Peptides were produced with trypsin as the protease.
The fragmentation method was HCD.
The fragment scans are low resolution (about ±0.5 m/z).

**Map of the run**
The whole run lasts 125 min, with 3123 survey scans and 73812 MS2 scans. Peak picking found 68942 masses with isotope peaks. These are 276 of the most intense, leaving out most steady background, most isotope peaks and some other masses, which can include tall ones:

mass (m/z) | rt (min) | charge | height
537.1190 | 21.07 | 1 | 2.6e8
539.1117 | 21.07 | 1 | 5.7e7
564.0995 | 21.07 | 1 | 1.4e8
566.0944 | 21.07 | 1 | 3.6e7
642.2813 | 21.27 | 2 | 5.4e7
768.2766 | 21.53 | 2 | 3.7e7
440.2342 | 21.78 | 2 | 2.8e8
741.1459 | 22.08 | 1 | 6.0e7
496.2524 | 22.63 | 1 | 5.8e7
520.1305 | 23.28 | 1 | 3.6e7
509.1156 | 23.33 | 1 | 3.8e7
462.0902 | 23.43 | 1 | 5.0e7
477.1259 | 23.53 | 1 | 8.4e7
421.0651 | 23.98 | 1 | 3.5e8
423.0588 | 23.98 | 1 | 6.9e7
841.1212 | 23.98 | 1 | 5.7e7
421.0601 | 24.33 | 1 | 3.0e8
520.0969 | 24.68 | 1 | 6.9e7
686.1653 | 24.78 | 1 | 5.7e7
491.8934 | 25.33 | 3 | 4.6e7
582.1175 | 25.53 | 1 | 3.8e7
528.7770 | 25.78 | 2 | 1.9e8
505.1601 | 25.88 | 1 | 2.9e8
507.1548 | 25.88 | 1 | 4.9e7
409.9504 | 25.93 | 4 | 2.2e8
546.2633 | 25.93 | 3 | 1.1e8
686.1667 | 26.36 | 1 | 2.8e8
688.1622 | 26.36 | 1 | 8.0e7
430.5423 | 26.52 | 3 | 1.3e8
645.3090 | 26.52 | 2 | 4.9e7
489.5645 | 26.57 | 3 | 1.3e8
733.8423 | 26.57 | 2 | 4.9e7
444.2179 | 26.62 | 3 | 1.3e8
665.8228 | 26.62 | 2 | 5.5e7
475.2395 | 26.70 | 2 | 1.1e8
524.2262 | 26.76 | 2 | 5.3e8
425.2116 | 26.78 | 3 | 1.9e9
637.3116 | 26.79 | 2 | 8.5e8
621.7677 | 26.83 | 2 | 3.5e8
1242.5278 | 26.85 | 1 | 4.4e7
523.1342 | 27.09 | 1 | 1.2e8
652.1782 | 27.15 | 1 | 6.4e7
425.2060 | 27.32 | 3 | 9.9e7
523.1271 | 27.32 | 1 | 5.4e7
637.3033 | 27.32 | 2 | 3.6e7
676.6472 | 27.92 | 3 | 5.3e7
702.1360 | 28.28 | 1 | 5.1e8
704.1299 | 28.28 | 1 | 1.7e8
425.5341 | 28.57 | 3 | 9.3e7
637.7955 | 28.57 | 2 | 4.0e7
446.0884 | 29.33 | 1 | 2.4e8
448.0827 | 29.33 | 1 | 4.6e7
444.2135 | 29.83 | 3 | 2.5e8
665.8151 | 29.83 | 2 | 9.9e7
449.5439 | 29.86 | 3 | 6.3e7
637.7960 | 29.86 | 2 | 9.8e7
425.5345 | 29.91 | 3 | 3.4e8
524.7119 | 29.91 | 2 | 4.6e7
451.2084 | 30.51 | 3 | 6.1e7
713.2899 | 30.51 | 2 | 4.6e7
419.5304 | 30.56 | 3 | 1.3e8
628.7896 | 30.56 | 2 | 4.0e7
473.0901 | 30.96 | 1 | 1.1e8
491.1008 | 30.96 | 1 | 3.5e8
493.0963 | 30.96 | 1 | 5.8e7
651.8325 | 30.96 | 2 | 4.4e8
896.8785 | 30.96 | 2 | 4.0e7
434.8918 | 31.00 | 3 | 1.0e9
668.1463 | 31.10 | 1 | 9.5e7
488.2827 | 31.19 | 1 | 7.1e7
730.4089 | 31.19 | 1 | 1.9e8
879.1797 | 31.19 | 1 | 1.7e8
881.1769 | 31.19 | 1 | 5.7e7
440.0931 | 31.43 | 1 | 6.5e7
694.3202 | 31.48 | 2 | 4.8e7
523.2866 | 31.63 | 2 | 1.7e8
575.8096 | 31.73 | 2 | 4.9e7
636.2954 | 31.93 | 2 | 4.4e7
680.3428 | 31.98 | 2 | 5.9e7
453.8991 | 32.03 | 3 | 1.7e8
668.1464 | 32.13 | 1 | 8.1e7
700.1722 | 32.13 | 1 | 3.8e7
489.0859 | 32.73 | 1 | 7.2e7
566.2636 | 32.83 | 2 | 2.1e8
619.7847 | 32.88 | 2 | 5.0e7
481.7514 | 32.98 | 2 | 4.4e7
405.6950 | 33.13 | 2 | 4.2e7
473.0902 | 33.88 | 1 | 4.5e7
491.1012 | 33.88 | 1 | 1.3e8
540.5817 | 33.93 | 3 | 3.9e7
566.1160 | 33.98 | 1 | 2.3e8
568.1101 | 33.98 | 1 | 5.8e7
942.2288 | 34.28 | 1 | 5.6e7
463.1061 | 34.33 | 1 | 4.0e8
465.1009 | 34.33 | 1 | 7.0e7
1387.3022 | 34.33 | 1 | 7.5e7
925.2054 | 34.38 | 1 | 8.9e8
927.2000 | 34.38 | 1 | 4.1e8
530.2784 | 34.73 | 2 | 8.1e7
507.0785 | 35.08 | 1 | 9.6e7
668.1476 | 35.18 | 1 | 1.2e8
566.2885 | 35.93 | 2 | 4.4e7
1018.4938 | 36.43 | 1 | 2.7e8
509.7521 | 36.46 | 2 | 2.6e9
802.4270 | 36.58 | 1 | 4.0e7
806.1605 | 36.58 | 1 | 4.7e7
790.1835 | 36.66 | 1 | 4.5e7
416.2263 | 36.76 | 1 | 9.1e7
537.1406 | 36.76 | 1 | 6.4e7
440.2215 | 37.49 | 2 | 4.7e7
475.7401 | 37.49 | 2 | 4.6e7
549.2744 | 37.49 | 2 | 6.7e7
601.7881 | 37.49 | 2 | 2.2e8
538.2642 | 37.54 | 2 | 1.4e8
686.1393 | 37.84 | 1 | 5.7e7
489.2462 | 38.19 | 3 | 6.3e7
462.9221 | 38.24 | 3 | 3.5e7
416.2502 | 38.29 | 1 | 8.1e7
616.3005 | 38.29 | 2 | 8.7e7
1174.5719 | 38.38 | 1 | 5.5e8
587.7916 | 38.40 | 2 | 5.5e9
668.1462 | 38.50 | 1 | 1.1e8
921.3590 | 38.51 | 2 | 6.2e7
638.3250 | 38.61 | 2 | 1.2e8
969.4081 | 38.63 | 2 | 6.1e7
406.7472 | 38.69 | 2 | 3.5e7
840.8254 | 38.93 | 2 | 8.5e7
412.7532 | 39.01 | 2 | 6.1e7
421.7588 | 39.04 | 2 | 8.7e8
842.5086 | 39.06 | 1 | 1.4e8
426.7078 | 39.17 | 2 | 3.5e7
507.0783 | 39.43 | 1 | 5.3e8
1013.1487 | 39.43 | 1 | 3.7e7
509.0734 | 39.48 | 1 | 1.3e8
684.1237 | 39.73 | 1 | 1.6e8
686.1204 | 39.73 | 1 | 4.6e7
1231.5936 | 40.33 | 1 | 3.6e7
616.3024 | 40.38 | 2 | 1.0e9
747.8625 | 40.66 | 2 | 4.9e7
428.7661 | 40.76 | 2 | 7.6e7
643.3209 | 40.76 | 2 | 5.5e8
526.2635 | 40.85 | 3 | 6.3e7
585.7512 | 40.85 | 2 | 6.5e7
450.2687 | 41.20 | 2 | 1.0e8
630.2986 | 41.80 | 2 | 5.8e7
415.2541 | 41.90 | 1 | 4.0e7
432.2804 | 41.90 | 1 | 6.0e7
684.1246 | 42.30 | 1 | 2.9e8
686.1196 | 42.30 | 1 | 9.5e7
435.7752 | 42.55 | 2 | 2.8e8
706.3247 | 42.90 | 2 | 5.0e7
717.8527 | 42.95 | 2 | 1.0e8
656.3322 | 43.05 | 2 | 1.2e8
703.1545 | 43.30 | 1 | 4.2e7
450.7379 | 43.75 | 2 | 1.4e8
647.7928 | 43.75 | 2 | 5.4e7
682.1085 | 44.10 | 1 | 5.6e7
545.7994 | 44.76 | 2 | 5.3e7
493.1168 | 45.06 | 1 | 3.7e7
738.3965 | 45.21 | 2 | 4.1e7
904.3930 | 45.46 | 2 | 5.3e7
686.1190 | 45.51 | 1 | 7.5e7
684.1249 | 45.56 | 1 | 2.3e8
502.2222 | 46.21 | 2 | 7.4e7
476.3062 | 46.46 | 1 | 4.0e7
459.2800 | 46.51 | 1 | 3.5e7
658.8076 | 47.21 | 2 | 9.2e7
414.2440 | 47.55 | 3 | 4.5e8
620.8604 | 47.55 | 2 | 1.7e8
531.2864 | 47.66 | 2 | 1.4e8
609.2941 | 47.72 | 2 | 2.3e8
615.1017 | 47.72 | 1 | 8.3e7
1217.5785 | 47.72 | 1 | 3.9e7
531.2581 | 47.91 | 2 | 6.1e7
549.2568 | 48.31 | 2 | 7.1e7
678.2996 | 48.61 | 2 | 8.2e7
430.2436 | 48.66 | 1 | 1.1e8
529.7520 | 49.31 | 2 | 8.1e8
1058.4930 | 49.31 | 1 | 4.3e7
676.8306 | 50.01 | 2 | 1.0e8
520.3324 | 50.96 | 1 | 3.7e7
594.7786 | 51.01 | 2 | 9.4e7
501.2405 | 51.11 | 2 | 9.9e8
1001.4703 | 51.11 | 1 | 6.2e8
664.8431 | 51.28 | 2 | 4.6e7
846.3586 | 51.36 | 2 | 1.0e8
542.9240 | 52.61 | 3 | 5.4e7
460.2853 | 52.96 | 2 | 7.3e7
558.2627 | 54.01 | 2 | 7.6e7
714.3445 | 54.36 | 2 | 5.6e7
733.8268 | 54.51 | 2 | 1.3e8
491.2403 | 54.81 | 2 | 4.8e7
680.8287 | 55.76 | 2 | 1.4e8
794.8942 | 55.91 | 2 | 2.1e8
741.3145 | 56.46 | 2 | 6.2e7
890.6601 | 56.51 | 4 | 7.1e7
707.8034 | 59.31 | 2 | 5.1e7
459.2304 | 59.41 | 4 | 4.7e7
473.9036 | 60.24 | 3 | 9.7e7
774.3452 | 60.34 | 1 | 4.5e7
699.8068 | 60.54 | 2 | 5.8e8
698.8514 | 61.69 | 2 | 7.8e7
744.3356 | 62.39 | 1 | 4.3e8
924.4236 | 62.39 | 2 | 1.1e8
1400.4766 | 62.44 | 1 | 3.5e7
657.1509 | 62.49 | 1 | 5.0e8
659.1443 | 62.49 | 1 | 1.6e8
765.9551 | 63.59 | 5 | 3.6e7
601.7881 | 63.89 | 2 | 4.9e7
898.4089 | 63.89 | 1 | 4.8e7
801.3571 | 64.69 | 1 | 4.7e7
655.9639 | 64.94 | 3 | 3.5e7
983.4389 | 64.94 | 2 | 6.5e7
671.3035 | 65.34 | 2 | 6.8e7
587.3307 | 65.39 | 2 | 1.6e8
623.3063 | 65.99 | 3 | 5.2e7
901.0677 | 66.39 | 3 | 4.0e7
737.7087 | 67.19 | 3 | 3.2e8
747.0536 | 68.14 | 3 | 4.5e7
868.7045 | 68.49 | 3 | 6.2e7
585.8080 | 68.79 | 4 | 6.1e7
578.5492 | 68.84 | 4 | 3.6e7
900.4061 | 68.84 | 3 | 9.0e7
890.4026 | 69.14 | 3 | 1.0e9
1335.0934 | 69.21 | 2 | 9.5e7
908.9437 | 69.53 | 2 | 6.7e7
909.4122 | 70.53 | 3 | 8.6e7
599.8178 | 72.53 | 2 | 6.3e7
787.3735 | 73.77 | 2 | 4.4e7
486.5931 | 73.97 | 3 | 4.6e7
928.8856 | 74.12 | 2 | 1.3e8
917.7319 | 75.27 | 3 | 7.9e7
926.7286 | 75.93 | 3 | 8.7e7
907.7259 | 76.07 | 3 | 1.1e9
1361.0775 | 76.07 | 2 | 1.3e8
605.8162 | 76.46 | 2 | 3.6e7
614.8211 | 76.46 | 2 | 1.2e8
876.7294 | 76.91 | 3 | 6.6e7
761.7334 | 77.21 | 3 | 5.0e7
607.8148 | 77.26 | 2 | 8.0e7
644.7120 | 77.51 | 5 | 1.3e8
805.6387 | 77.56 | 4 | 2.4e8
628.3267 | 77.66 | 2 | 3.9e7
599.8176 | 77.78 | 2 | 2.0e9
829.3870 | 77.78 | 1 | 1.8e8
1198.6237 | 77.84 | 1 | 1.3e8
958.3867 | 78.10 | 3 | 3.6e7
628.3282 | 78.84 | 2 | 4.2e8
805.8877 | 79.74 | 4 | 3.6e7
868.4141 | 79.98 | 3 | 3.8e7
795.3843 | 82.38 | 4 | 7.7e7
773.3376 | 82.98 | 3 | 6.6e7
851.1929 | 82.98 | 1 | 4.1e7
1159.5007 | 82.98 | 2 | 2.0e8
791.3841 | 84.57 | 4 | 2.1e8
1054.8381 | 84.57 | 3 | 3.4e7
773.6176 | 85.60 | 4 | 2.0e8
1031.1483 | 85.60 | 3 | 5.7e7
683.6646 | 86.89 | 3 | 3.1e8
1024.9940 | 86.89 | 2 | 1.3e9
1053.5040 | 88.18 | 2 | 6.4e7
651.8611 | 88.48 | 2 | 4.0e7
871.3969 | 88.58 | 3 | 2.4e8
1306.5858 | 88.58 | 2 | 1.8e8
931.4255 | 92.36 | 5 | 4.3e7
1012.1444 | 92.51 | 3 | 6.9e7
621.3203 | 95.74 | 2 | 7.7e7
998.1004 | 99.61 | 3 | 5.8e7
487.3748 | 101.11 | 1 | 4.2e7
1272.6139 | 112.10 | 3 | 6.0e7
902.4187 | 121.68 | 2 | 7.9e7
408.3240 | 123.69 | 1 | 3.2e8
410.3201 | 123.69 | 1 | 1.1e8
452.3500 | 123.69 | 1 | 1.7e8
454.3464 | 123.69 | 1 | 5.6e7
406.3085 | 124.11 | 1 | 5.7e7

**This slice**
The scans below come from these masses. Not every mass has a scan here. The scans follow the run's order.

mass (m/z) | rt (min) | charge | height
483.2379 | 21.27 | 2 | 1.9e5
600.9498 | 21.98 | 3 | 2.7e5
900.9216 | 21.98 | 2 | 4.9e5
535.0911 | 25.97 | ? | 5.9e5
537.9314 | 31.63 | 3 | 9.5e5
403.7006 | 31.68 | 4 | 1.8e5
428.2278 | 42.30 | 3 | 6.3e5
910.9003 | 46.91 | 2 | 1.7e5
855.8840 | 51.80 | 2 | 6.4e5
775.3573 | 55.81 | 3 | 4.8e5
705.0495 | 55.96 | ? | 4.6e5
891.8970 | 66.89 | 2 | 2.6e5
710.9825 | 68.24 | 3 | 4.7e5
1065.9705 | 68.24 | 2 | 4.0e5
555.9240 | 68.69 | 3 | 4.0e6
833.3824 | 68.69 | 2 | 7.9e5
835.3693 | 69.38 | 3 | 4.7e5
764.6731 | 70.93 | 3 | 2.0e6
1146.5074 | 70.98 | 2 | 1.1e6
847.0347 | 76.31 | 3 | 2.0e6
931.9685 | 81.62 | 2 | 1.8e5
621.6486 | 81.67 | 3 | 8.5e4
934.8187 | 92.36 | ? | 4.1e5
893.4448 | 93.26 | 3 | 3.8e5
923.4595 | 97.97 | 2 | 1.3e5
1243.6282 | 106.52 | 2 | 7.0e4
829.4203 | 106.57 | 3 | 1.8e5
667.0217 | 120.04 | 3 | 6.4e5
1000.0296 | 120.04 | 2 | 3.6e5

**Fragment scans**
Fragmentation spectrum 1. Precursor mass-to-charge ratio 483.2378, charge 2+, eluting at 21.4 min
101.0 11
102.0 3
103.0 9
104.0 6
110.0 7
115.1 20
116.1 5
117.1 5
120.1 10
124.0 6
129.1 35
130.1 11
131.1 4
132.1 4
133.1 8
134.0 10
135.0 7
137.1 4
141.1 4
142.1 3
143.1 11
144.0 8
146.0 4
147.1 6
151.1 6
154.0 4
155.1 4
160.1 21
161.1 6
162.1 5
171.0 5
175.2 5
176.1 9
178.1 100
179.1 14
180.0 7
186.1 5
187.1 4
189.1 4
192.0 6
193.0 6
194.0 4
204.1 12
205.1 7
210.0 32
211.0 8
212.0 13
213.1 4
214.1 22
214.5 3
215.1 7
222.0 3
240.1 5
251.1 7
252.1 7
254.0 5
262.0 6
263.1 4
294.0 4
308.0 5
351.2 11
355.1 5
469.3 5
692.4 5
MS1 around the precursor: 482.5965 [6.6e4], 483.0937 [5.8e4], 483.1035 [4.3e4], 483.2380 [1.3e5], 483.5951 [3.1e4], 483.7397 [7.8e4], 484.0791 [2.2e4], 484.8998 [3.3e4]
Peak labels: y1 (147.1); y2 (204.1); y3 (351.2); y1-H2O (129.1); y2-H2O (186.1); b2-NH3 (240.1); a1 (101.0); immonium F (120.1)
Match: KQQDDFGK - fairly confident

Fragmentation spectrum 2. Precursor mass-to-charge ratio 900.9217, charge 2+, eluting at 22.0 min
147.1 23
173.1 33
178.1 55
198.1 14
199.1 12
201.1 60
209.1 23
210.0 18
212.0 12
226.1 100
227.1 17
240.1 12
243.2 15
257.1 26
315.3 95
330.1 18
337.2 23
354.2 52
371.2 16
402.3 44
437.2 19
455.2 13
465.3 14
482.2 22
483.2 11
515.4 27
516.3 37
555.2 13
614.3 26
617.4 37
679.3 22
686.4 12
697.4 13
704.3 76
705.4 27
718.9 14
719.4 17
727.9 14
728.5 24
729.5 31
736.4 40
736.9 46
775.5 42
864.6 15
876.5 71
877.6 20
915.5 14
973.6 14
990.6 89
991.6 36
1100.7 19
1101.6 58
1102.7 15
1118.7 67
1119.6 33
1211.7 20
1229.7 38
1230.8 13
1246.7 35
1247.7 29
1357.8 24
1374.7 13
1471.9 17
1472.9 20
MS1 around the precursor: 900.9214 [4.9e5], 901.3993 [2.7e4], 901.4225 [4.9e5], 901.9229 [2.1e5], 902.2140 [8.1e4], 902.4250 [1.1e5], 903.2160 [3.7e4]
Peak labels: y1 (147.1); y3 (315.3); y4 (402.3); y5 (516.3); y6 (617.4); y7 (704.3); y8 (775.5); y9 (876.5); y10 (990.6); y11 (1118.7); y12 (1246.7); y13 (1374.7); y14 (1471.9); y14++ (736.4); b2 (201.1); b3 (330.1); b5 (555.2); y7-H2O (686.4); y10-NH3 (973.6); y11-NH3 (1101.6); y12-NH3 (1229.7); y13-NH3 (1357.8); a2 (173.1); y7 13C (705.4); y9 13C (877.6); y10 13C (991.6); y11-NH3 13C (1102.7); y11 13C (1119.6); y12-NH3 13C (1230.8); y12 13C (1247.7)
Match: AEEPQQQNTASTNSPAK - confident

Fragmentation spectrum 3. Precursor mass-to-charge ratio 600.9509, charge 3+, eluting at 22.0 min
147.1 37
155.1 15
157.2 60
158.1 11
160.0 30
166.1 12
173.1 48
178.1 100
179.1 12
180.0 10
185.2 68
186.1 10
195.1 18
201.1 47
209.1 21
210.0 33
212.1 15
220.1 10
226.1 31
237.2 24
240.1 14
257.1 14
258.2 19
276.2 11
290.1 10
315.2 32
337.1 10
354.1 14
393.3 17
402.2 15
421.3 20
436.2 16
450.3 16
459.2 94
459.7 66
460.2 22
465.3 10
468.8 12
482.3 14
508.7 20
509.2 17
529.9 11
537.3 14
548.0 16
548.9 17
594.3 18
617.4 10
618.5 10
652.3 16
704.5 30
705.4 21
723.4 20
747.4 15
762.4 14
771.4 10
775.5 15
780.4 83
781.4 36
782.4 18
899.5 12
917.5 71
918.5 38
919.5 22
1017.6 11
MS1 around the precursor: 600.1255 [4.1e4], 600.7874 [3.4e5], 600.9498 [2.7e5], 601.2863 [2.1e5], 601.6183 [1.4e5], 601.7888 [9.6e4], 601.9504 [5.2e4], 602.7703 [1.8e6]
Same neutral mass as scan 2, in a different charge state and at about the same time. Shared peaks include that scan's b2, y1, y3, y4, y6, y7 and y8.
Peak labels: y1 (147.1); y3 (315.2); y4 (402.2); y6 (617.4); y7 (704.5); y8 (775.5); b2 (201.1); b5-H2O (537.3); a2 (173.1)
Match: AEEPQQQNTASTNSPAK - fairly confident

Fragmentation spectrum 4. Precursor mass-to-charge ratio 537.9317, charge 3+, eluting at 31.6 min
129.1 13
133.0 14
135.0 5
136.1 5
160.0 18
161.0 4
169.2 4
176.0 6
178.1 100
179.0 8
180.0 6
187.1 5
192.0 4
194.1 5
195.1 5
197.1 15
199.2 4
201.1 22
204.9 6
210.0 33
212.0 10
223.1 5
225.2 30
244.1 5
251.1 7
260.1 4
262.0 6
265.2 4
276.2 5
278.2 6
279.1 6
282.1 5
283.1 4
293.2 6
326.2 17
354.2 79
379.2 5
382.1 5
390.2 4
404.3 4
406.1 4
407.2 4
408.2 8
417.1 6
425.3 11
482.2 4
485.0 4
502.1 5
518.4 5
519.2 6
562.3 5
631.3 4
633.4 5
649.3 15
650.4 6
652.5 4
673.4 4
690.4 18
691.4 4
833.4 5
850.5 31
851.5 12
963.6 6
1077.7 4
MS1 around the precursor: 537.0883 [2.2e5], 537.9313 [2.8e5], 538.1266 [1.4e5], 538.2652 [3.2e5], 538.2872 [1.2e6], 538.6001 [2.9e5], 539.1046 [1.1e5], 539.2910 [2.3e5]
Peak labels: y3 (404.3); y4 (518.4); y5 (633.4); y6 (690.4); y7 (850.5); y8 (963.6); b2 (244.1); b5 (649.3); y1-H2O (129.1); b3-NH3 (390.2); a3 (379.2); immonium Y (136.1); b5 13C (650.4); y6 13C (691.4); y7 13C (851.5)
Match: KDYELLC(+57.02)GDNTRK - confident

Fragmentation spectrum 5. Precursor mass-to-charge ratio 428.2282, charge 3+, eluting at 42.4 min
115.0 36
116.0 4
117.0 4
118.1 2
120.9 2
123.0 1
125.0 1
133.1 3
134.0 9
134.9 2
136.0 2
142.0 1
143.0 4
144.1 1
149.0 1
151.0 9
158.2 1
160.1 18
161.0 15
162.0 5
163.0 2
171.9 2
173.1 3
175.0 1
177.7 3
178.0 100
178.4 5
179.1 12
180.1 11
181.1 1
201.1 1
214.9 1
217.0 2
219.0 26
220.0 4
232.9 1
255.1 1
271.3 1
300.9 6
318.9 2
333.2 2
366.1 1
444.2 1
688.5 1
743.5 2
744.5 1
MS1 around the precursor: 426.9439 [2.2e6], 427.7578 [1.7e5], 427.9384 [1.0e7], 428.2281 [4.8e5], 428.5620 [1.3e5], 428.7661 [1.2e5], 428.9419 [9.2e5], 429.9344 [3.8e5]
Peak labels: none
Match: not identified

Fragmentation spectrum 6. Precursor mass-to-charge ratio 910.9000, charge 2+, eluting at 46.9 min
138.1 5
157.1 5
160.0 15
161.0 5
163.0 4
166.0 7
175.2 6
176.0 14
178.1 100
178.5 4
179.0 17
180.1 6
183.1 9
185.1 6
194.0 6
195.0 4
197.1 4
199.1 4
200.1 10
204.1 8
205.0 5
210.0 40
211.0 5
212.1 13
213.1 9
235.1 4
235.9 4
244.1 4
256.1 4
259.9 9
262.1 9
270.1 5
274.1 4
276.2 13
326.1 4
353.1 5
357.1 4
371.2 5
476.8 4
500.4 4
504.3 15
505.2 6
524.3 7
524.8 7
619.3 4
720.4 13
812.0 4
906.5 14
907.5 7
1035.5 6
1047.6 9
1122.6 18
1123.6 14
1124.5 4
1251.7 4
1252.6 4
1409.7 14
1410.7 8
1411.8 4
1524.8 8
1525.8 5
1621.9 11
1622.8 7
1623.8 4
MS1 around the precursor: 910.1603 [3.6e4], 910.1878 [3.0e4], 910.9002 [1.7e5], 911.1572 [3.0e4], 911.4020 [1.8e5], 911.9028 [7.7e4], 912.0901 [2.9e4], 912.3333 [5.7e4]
Peak labels: y1 (175.2); y2 (276.2); y4 (504.3); y5 (619.3); y6 (720.4); y7 (906.5); y8 (1035.5); y9 (1122.6); y10 (1251.7); y12 (1409.7); y13 (1524.8); y14 (1621.9); b2 (200.1); b2-NH3 (183.1); y4 13C (505.2); y7 13C (907.5); y9 13C (1123.6); y10 13C (1252.6); y12 13C (1410.7); y13 13C (1525.8); y14 13C (1622.8)
Match: AQPDGTESEWTDVETR - confident

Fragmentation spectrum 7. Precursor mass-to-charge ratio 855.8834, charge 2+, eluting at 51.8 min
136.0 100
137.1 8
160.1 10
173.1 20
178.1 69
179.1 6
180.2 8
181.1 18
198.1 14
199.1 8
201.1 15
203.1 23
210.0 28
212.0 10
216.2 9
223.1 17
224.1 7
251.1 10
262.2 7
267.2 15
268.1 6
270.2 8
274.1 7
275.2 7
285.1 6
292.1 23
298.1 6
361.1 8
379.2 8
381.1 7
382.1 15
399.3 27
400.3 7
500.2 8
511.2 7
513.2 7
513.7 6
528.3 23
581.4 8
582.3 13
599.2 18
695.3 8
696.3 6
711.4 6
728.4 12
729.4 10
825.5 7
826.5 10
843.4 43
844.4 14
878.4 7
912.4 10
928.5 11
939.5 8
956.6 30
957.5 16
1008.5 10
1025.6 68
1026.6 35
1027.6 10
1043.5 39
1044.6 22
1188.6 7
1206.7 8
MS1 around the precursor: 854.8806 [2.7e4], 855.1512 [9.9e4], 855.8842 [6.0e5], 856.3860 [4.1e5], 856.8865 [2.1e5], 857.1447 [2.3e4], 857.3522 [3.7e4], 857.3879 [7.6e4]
Peak labels: y2 (203.1); b2 (262.2); b3 (399.3); b4 (528.3); b5 (599.2); b6 (728.4); b7 (843.4); b8 (956.6); b9 (1043.5); b10 (1206.7); b3-NH3 (382.1); b4-NH3 (511.2); b5-H2O (581.4); b5-NH3 (582.3); b6-NH3 (711.4); b7-H2O (825.5); b7-NH3 (826.5); b8-NH3 (939.5); b9-H2O (1025.6); b10-H2O (1188.6); a4 (500.2); a8 (928.5); immonium Y (136.0); b3 13C (400.3); b7 13C (844.4); b8 13C (957.5); b9-H2O 13C (1026.6); b9 13C (1044.6)
Match: FNHEAEDLSYQSSLA - confident

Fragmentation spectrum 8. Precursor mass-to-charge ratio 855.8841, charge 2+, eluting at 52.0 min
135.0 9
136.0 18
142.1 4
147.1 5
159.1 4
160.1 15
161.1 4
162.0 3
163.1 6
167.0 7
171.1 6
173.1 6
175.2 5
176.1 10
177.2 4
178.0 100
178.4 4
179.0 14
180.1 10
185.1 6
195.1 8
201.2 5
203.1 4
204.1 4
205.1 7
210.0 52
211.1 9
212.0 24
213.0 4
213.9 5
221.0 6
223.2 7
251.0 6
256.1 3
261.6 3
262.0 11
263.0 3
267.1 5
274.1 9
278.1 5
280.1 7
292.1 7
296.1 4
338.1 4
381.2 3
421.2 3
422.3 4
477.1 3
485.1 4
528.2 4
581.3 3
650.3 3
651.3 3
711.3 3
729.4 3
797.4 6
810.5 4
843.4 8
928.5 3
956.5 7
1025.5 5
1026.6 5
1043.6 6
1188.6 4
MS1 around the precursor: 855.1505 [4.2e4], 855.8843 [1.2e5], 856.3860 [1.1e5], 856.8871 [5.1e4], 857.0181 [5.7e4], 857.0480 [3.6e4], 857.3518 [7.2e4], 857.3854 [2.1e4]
The same precursor as scan 7 and at about the same time. Shared peaks include that scan's b2, b4, b7, b8, b9 and y2.
Peak labels: y2 (203.1); b2 (262.0); b4 (528.2); b7 (843.4); b8 (956.5); b9 (1043.6); b3-H2O (381.2); b5-H2O (581.3); b6-NH3 (711.3); b9-H2O (1025.5); b9-NH3 (1026.6); b10-H2O (1188.6); a8 (928.5); immonium Y (136.0)
Match: FNHEAEDLSYQSSLA - fairly confident

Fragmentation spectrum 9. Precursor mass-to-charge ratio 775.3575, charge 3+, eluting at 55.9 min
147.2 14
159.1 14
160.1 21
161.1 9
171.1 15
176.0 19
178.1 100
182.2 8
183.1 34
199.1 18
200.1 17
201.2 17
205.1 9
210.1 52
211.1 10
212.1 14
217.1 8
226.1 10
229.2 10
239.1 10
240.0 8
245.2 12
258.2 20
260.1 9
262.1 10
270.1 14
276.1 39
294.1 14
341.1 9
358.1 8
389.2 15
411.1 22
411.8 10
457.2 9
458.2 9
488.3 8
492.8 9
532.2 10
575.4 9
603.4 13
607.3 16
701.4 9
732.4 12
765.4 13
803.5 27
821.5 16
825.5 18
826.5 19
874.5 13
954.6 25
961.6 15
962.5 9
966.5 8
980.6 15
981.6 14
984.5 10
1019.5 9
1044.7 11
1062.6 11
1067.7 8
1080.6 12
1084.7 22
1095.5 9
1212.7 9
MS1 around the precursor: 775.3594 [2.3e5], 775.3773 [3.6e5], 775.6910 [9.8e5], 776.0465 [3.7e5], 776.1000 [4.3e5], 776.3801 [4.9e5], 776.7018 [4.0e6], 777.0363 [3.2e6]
Peak labels: y1 (147.2); y2 (276.1); y3 (389.2); y4 (488.3); y5 (575.4); y7 (825.5); y8 (954.6); b2 (159.1); y2-H2O (258.2); b3-H2O (270.1); a3 (260.1)
Match: ASEPQDEHVDYVESYSVIEK - fairly confident

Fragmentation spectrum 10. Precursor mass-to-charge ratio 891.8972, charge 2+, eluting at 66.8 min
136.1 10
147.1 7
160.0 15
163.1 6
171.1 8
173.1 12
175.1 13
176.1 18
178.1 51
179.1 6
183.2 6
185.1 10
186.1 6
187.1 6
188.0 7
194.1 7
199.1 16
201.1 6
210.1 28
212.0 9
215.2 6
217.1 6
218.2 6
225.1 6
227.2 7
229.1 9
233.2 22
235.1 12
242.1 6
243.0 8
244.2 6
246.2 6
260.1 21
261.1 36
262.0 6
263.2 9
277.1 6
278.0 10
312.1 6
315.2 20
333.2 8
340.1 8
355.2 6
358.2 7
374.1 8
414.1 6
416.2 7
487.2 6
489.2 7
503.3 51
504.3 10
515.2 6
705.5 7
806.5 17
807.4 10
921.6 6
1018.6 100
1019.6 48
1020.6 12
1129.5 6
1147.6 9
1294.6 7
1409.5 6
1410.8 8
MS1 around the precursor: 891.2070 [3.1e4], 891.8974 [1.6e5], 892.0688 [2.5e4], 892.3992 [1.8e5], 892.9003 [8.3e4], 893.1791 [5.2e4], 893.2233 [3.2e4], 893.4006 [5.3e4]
Peak labels: y1 (175.1); y5 (503.3); y8 (806.5); y9 (921.6); y10 (1018.6); y11 (1147.6); y12 (1294.6); y13 (1409.5); b2 (261.1); b3 (374.1); b4 (489.2); y11-H2O (1129.5); b2-H2O (243.0); a2 (233.2); y5 13C (504.3); y8 13C (807.4); y10 13C (1019.6)
Match: MELDFEPDTSDGGTLR - confident

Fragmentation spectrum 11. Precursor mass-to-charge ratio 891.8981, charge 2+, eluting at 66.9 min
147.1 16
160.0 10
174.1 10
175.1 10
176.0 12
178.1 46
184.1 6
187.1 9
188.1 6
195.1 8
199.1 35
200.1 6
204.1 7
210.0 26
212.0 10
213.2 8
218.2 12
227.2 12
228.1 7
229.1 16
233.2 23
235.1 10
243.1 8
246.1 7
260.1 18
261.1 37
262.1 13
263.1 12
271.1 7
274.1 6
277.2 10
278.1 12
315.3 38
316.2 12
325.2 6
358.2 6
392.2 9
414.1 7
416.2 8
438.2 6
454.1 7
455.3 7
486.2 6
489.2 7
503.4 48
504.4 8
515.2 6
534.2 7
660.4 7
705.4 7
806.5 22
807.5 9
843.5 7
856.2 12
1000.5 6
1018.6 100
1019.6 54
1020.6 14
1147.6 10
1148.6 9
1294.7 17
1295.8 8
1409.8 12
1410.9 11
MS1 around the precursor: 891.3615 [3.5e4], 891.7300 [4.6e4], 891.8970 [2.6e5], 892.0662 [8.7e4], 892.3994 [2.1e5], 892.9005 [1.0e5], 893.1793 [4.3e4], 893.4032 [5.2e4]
Same precursor as scan 10 and at about the same time. Recurring here: that scan's b4, y1, y5, y8, y10, y11, y12 and y13.
Peak labels: y1 (175.1); y5 (503.4); y7 (705.4); y8 (806.5); y10 (1018.6); y11 (1147.6); y12 (1294.7); y13 (1409.8); b2 (261.1); b4 (489.2); y10-H2O (1000.5); b2-H2O (243.1); a2 (233.2); y5 13C (504.4); y8 13C (807.5); y10 13C (1019.6); y12 13C (1295.8); y13 13C (1410.9)
Match: MELDFEPDTSDGGTLR - confident

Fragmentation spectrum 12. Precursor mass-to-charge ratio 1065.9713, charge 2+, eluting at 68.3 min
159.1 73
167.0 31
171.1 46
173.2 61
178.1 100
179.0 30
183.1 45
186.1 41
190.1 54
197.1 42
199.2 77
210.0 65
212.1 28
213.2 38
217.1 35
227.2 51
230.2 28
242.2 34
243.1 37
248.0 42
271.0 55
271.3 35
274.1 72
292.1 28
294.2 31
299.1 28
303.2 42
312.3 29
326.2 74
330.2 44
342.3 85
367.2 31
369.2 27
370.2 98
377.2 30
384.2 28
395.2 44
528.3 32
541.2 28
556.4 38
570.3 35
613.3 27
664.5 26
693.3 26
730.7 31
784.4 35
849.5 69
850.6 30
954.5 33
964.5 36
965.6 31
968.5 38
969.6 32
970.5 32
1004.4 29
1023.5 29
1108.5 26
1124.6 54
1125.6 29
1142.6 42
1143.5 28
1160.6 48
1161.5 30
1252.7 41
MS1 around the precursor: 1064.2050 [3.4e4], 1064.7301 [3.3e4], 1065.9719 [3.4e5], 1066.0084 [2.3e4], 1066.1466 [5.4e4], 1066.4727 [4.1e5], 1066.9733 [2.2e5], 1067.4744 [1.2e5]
Peak labels: y2 (190.1); y3 (303.2); b3 (186.1); b4 (299.1); b5 (370.2); b6 (556.4); b7 (613.3); b9 (849.5); b10 (964.5); b11 (1124.6); b12 (1252.7); a5 (342.3); a6 or y5-NH3 (528.3); immonium W (159.1); b9 13C (850.6); b11 13C (1125.6)
Match: GAGLAWGVHDC(+57.02)QSC(+57.02)SELLGN - confident

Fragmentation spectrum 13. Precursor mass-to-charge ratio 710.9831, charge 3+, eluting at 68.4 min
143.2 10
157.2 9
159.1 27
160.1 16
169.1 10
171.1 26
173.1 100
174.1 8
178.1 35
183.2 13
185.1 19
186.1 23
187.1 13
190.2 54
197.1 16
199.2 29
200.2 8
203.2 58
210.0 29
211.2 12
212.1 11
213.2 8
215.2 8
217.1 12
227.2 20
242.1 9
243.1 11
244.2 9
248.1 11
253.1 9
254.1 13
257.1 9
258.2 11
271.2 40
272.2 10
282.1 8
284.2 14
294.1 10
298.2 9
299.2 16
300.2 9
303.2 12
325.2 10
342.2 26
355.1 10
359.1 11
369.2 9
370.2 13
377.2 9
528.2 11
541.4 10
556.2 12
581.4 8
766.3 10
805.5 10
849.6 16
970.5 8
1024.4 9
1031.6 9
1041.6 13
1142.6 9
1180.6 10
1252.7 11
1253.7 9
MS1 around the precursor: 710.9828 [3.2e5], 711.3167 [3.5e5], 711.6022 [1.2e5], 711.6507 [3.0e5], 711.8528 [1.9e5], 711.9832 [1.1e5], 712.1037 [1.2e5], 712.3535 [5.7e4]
The same neutral mass as scan 12, in a different charge state and at about the same time. The peaks in common include that scan's b3, b4, b5, b6, b12, y2 and y3.
Peak labels: y2 (190.2); y3 (303.2); b3 (186.1); b4 (299.2); b5 (370.2); b6 (556.2); b12 (1252.7); y2-NH3 (173.1); a4 (271.2); a5 (342.2); b9 or b16-H2O++ (849.6); immonium W (159.1); b12 13C (1253.7)
Match: GAGLAWGVHDC(+57.02)QSC(+57.02)SELLGN - fairly confident

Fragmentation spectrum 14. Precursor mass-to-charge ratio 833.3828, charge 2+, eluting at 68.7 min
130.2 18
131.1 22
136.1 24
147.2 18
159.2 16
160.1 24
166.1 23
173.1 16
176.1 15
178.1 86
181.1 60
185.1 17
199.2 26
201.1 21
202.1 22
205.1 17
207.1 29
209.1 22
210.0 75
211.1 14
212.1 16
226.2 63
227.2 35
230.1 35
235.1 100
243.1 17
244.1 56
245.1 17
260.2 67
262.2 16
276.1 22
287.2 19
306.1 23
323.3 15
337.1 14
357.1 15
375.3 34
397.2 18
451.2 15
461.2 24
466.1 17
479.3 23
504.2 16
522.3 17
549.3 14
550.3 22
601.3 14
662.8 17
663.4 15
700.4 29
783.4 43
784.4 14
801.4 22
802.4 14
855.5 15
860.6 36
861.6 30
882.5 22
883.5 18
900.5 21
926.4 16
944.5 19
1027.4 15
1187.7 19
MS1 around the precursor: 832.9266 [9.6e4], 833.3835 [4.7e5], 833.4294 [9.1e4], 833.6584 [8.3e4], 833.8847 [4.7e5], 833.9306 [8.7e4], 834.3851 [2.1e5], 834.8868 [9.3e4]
Peak labels: y2 (260.2); y3 (375.3); y4 (522.3); y10 (1187.7); b4 (479.3); b5 (550.3); b8 (944.5); y2-NH3 (243.1); y4-H2O (504.2); b4-H2O (461.2); b7-H2O (855.5); b8-H2O (926.4); b9-H2O (1027.4); a4 (451.2); immonium Y (136.1)
Match: EDPHAC(+57.02)YATVFDKL - confident

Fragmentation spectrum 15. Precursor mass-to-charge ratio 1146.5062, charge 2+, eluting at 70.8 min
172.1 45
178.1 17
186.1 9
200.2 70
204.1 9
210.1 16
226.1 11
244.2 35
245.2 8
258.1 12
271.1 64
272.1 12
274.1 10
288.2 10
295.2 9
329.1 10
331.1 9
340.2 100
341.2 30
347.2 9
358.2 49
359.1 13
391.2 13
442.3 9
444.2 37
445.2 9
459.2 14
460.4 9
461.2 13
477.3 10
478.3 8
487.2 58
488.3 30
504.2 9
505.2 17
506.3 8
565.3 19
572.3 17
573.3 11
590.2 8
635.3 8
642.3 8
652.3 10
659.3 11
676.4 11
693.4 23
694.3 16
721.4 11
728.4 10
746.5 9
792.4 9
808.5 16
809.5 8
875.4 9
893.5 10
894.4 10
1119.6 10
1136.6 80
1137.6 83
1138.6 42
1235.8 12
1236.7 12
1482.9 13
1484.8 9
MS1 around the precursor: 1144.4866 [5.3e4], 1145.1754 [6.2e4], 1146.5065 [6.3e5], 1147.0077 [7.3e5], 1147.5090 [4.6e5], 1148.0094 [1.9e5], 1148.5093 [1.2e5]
Peak labels: y2 (244.2); y3 (391.2); y4 (478.3); y5 (565.3); y6 (693.4); y7 (808.5); y10 (1136.6); y16++ (894.4); b2 (200.2); b3 (271.1); b4 (358.2); b5 (505.2); b6 (652.3); b14 (1484.8); y2-H2O (226.1); y4-NH3 (461.2); y6-NH3 (676.4); b4-H2O (340.2); b5-H2O (487.2); b7-H2O (721.4); b8-H2O (792.4); a2 (172.1); a5 (477.3); precursor-H2O++ (1137.6); b4 13C (359.1); y7 13C (809.5)
Match: (+57.02)-AAASFFSASC(+57.02)VPC(+57.02)ADQSSFPK - leaning

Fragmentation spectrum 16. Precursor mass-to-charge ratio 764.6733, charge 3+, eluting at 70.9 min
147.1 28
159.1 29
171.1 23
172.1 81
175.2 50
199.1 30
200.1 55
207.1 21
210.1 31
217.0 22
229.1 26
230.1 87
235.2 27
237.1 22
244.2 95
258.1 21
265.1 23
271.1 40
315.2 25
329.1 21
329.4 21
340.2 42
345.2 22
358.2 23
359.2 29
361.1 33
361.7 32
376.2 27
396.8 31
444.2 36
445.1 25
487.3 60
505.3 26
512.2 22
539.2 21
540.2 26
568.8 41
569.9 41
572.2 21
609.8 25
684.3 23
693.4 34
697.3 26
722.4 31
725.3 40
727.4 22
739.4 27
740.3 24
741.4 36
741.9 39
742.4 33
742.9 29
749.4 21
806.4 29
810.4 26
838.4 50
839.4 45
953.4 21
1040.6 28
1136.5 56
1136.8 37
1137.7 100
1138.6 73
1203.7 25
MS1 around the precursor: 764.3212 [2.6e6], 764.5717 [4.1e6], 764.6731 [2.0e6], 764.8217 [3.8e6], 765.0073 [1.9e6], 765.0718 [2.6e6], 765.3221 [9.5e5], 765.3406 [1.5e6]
Peak labels: y1 (147.1); y2 (244.2); y6 (693.4); y10 (1136.5); y10++ (568.8); y13++ (741.9); b2 (200.1); b3 (271.1); b4 (358.2); b5 (505.3); b7 (739.4); b8 (810.4); b4-H2O (340.2); b5-H2O (487.3); a2 (172.1)
Match: (+57.02)-AAASFFSASC(+57.02)VPC(+57.02)ADQSSFPK - leaning

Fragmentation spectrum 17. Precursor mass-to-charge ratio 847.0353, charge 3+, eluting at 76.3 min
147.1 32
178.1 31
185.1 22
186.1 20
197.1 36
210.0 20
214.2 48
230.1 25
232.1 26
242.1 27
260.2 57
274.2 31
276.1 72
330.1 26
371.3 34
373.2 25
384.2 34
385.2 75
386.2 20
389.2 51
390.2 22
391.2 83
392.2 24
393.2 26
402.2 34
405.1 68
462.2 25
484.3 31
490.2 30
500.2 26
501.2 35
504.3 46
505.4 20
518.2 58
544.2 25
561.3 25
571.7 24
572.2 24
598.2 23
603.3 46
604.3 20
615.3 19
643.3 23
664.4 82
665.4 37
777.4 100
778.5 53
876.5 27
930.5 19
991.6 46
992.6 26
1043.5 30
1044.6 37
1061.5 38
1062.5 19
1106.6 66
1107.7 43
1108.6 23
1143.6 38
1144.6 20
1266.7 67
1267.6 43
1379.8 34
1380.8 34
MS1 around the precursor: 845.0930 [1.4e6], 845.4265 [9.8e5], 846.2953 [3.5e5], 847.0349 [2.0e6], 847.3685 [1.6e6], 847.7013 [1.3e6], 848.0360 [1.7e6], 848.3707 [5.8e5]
Peak labels: y1 (147.1); y2 (260.2); y3 (389.2); y4 (504.3); y5 (664.4); y6 (777.4); y7 (876.5); y8 (991.6); y9 (1106.6); y10 (1266.7); y11 (1379.8); b2 (242.1); b3 (402.2); b4 (501.2); b9 (1061.5); b3-H2O (384.2); b4-NH3 (484.3); b5-H2O (643.3); b10-H2O++ (571.7); a2 (214.2); y4 13C (505.4); y5 13C (665.4); y6 13C (778.5); y8 13C (992.6); b9 13C (1062.5); y9 13C (1107.7); y10 13C (1267.6); y11 13C (1380.8)
Match: QIC(+57.02)VC(+57.02)DNGNVLC(+57.02)DDVIC(+57.02)DELK - confident

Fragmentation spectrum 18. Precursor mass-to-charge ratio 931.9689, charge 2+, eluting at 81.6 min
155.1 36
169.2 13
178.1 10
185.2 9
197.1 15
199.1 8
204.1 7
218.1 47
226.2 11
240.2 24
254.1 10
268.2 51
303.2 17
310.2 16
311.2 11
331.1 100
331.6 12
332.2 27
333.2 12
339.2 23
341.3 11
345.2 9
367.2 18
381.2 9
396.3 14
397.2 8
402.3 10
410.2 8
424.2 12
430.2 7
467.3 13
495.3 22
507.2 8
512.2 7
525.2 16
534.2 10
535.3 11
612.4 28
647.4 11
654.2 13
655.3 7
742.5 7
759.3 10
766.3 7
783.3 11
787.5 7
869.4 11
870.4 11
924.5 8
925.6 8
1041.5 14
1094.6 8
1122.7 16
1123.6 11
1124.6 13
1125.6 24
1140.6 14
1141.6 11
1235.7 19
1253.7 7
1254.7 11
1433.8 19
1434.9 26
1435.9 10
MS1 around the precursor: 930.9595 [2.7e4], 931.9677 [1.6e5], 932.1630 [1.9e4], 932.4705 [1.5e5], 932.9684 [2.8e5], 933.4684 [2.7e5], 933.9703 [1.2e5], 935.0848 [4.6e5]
Peak labels: y2 (204.1); y5 (534.2); y6 (647.4); y8 (924.5); y10 (1124.6); y13 (1433.8); b2 (218.1); b3 (331.1); a3 (303.2); a4 (402.3)
Match: C(+57.02)GLVPVLAENYLSQDGK - confident

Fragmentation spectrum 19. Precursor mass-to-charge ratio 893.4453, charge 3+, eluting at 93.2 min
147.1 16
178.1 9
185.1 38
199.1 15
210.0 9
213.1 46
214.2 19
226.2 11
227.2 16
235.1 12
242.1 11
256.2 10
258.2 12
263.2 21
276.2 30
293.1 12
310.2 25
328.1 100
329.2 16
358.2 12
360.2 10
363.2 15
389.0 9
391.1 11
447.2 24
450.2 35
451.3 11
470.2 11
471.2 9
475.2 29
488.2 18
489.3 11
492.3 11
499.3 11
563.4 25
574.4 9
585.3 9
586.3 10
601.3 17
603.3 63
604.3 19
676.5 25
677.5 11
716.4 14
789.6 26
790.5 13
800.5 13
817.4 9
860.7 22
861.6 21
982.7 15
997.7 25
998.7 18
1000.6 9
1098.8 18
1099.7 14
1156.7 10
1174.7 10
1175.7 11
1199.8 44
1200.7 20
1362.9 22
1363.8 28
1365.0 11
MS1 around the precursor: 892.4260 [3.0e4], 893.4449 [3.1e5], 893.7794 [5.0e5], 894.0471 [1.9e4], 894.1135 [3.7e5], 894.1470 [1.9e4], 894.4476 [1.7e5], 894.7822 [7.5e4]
Peak labels: y1 (147.1); y2 (276.2); y3 (363.2); y4 (450.2); y5 (563.4); y6 (676.5); y7 (789.6); y9 (997.7); y9++ (499.3); y10 (1098.8); y11 (1199.8); y12 (1362.9); b2 (213.1); b3 (328.1); b4 (475.2); b5 (603.3); b6 (716.4); b3-H2O (310.2); b5-H2O (585.3); a2 (185.1); a4 (447.2); y4 13C (451.3); b5 13C (604.3); y6 13C (677.5); y7 13C (790.5); y9 13C (998.7); y10 13C (1099.7); y11 13C (1200.7)
Match: DPDFQILEDGSVYTTHAILLSSEK - confident

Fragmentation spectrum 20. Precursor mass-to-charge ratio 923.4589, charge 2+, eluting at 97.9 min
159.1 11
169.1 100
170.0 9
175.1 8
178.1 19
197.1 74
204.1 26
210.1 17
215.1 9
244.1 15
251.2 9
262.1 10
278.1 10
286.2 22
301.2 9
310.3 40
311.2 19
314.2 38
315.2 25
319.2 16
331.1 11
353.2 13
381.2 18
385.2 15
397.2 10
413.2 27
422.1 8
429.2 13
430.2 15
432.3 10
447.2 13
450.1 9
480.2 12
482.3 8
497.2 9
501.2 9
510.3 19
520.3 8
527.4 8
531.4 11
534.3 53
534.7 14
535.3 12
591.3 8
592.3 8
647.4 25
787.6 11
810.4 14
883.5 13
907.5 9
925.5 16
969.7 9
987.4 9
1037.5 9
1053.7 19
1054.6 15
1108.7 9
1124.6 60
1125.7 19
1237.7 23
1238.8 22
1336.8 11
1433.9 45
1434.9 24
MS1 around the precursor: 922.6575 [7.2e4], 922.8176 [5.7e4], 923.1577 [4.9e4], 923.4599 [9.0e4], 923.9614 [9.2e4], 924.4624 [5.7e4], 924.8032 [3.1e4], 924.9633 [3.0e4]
Peak labels: none
Match: no reliable match

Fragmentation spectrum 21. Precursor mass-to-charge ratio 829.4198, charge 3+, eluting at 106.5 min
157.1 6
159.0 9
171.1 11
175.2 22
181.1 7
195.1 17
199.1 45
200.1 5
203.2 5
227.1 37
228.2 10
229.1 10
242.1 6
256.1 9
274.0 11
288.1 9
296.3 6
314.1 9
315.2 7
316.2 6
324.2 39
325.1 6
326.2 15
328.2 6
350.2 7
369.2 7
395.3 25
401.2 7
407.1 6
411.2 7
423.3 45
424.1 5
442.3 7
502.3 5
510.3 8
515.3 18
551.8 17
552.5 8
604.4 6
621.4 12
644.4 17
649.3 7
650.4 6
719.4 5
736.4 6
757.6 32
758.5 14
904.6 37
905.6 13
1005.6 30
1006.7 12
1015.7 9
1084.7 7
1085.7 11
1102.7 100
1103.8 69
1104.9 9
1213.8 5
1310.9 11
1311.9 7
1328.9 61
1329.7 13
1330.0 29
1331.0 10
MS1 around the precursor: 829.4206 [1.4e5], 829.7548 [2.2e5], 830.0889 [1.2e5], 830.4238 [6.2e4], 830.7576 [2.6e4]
Peak labels: y1 (175.2); y3 (401.2); y4 (515.3); y5 (644.4); y6 (757.6); y7 (904.6); y8 (1005.6); y9 (1102.7); y9++ (551.8); y11 (1328.9); b2 (159.0); b5 (502.3); b6 (649.3); b7 (736.4); y1-H2O (157.1); y9-H2O (1084.7); y9-NH3 (1085.7); y10-H2O (1213.8); b3-H2O (256.1); b4-H2O (369.2); a6 (621.4); y6 13C (758.5); y7 13C (905.6); y8 13C (1006.7); y9 13C (1103.8); y11 13C (1329.7)
Match: ASDLDFSPPEVPEPTFLENLLR - confident

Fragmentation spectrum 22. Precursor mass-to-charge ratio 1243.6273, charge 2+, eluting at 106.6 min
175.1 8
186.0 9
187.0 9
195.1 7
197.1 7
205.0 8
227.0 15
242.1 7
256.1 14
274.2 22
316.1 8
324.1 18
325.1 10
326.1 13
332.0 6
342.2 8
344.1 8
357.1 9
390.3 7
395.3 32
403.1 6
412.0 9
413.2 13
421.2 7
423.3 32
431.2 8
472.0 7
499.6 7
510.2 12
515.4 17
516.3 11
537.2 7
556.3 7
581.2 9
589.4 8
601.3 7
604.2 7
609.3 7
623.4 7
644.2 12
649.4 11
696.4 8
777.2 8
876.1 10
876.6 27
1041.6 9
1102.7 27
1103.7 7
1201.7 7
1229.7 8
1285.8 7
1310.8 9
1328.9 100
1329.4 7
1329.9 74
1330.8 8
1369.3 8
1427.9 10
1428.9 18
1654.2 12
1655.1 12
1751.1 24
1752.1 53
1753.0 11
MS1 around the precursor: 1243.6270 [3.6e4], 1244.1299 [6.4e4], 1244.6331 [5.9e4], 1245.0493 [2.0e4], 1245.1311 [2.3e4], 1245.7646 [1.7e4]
Same neutral mass as scan 21, in a different charge state and at about the same time. Recurring here: that scan's b6, y4, y9 and y11.
Peak labels: y4 (515.4); y9 (1102.7); y11 (1328.9); y12 (1427.9); y14 (1654.2); y15 (1751.1); y15++ (876.1); b3 (274.2); b6 (649.4); y11-H2O (1310.8); b3-H2O (256.1); b10-H2O (1041.6); y9 13C (1103.7); y14 13C (1655.1)
Match: ASDLDFSPPEVPEPTFLENLLR - fairly confident

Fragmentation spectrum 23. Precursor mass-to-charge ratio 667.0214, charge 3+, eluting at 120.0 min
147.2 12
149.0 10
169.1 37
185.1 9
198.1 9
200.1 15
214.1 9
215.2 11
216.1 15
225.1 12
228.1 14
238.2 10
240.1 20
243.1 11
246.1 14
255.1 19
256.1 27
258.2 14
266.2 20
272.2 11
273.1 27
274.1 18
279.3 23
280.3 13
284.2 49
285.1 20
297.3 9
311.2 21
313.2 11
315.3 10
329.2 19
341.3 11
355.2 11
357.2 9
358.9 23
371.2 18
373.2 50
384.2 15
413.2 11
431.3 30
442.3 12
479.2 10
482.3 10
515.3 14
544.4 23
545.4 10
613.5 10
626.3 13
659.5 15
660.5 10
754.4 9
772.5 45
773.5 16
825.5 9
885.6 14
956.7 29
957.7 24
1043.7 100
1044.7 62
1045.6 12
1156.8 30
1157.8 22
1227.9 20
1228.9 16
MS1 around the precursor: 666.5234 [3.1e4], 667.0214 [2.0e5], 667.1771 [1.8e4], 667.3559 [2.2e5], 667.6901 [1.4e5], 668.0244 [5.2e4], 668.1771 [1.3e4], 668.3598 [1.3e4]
Peak labels: y1 (147.2); y2 (284.2); y3 (431.3); y4 (544.4); y5 (659.5); y7 (885.6); y8 (956.7); y9 (1043.7); y10 (1156.8); y11 (1227.9); b5 (515.3); b7-H2O (754.4); b8-H2O (825.5); b9++ or y8++ (479.2); y6 or b7 (772.5); y4 13C (545.4); y9 13C (1044.7); y10 13C (1157.8); y11 13C (1228.9)
Match: (+42.01)-SGSQLEQAISALIDLFHK - confident

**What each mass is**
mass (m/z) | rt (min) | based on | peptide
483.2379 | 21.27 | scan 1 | KQQDDFGK
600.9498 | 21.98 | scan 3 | AEEPQQQNTASTNSPAK
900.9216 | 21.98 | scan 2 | AEEPQQQNTASTNSPAK
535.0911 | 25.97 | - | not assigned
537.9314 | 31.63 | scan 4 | KDYELLC(+57.02)GDNTRK
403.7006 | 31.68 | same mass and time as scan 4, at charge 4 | KDYELLC(+57.02)GDNTRK
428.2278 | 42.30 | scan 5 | not assigned
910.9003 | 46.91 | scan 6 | AQPDGTESEWTDVETR
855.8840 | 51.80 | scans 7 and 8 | FNHEAEDLSYQSSLA
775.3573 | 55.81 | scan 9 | ASEPQDEHVDYVESYSVIEK
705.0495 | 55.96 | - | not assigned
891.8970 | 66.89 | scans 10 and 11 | MELDFEPDTSDGGTLR
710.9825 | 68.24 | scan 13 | GAGLAWGVHDC(+57.02)QSC(+57.02)SELLGN
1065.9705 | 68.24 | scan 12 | GAGLAWGVHDC(+57.02)QSC(+57.02)SELLGN
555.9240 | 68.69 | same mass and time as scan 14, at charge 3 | EDPHAC(+57.02)YATVFDKL
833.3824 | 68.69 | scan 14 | EDPHAC(+57.02)YATVFDKL
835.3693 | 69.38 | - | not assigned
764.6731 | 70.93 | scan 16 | (+57.02)-AAASFFSASC(+57.02)VPC(+57.02)ADQSSFPK (uncertain)
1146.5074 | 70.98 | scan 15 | (+57.02)-AAASFFSASC(+57.02)VPC(+57.02)ADQSSFPK (uncertain)
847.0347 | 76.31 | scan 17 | QIC(+57.02)VC(+57.02)DNGNVLC(+57.02)DDVIC(+57.02)DELK
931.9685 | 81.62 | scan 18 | C(+57.02)GLVPVLAENYLSQDGK
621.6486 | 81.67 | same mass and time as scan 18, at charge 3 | C(+57.02)GLVPVLAENYLSQDGK
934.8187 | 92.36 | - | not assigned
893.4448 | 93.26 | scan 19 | DPDFQILEDGSVYTTHAILLSSEK
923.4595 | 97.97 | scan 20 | not assigned
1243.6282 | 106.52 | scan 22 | ASDLDFSPPEVPEPTFLENLLR
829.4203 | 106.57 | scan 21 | ASDLDFSPPEVPEPTFLENLLR
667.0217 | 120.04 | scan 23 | (+42.01)-SGSQLEQAISALIDLFHK
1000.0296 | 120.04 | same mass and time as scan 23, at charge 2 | (+42.01)-SGSQLEQAISALIDLFHK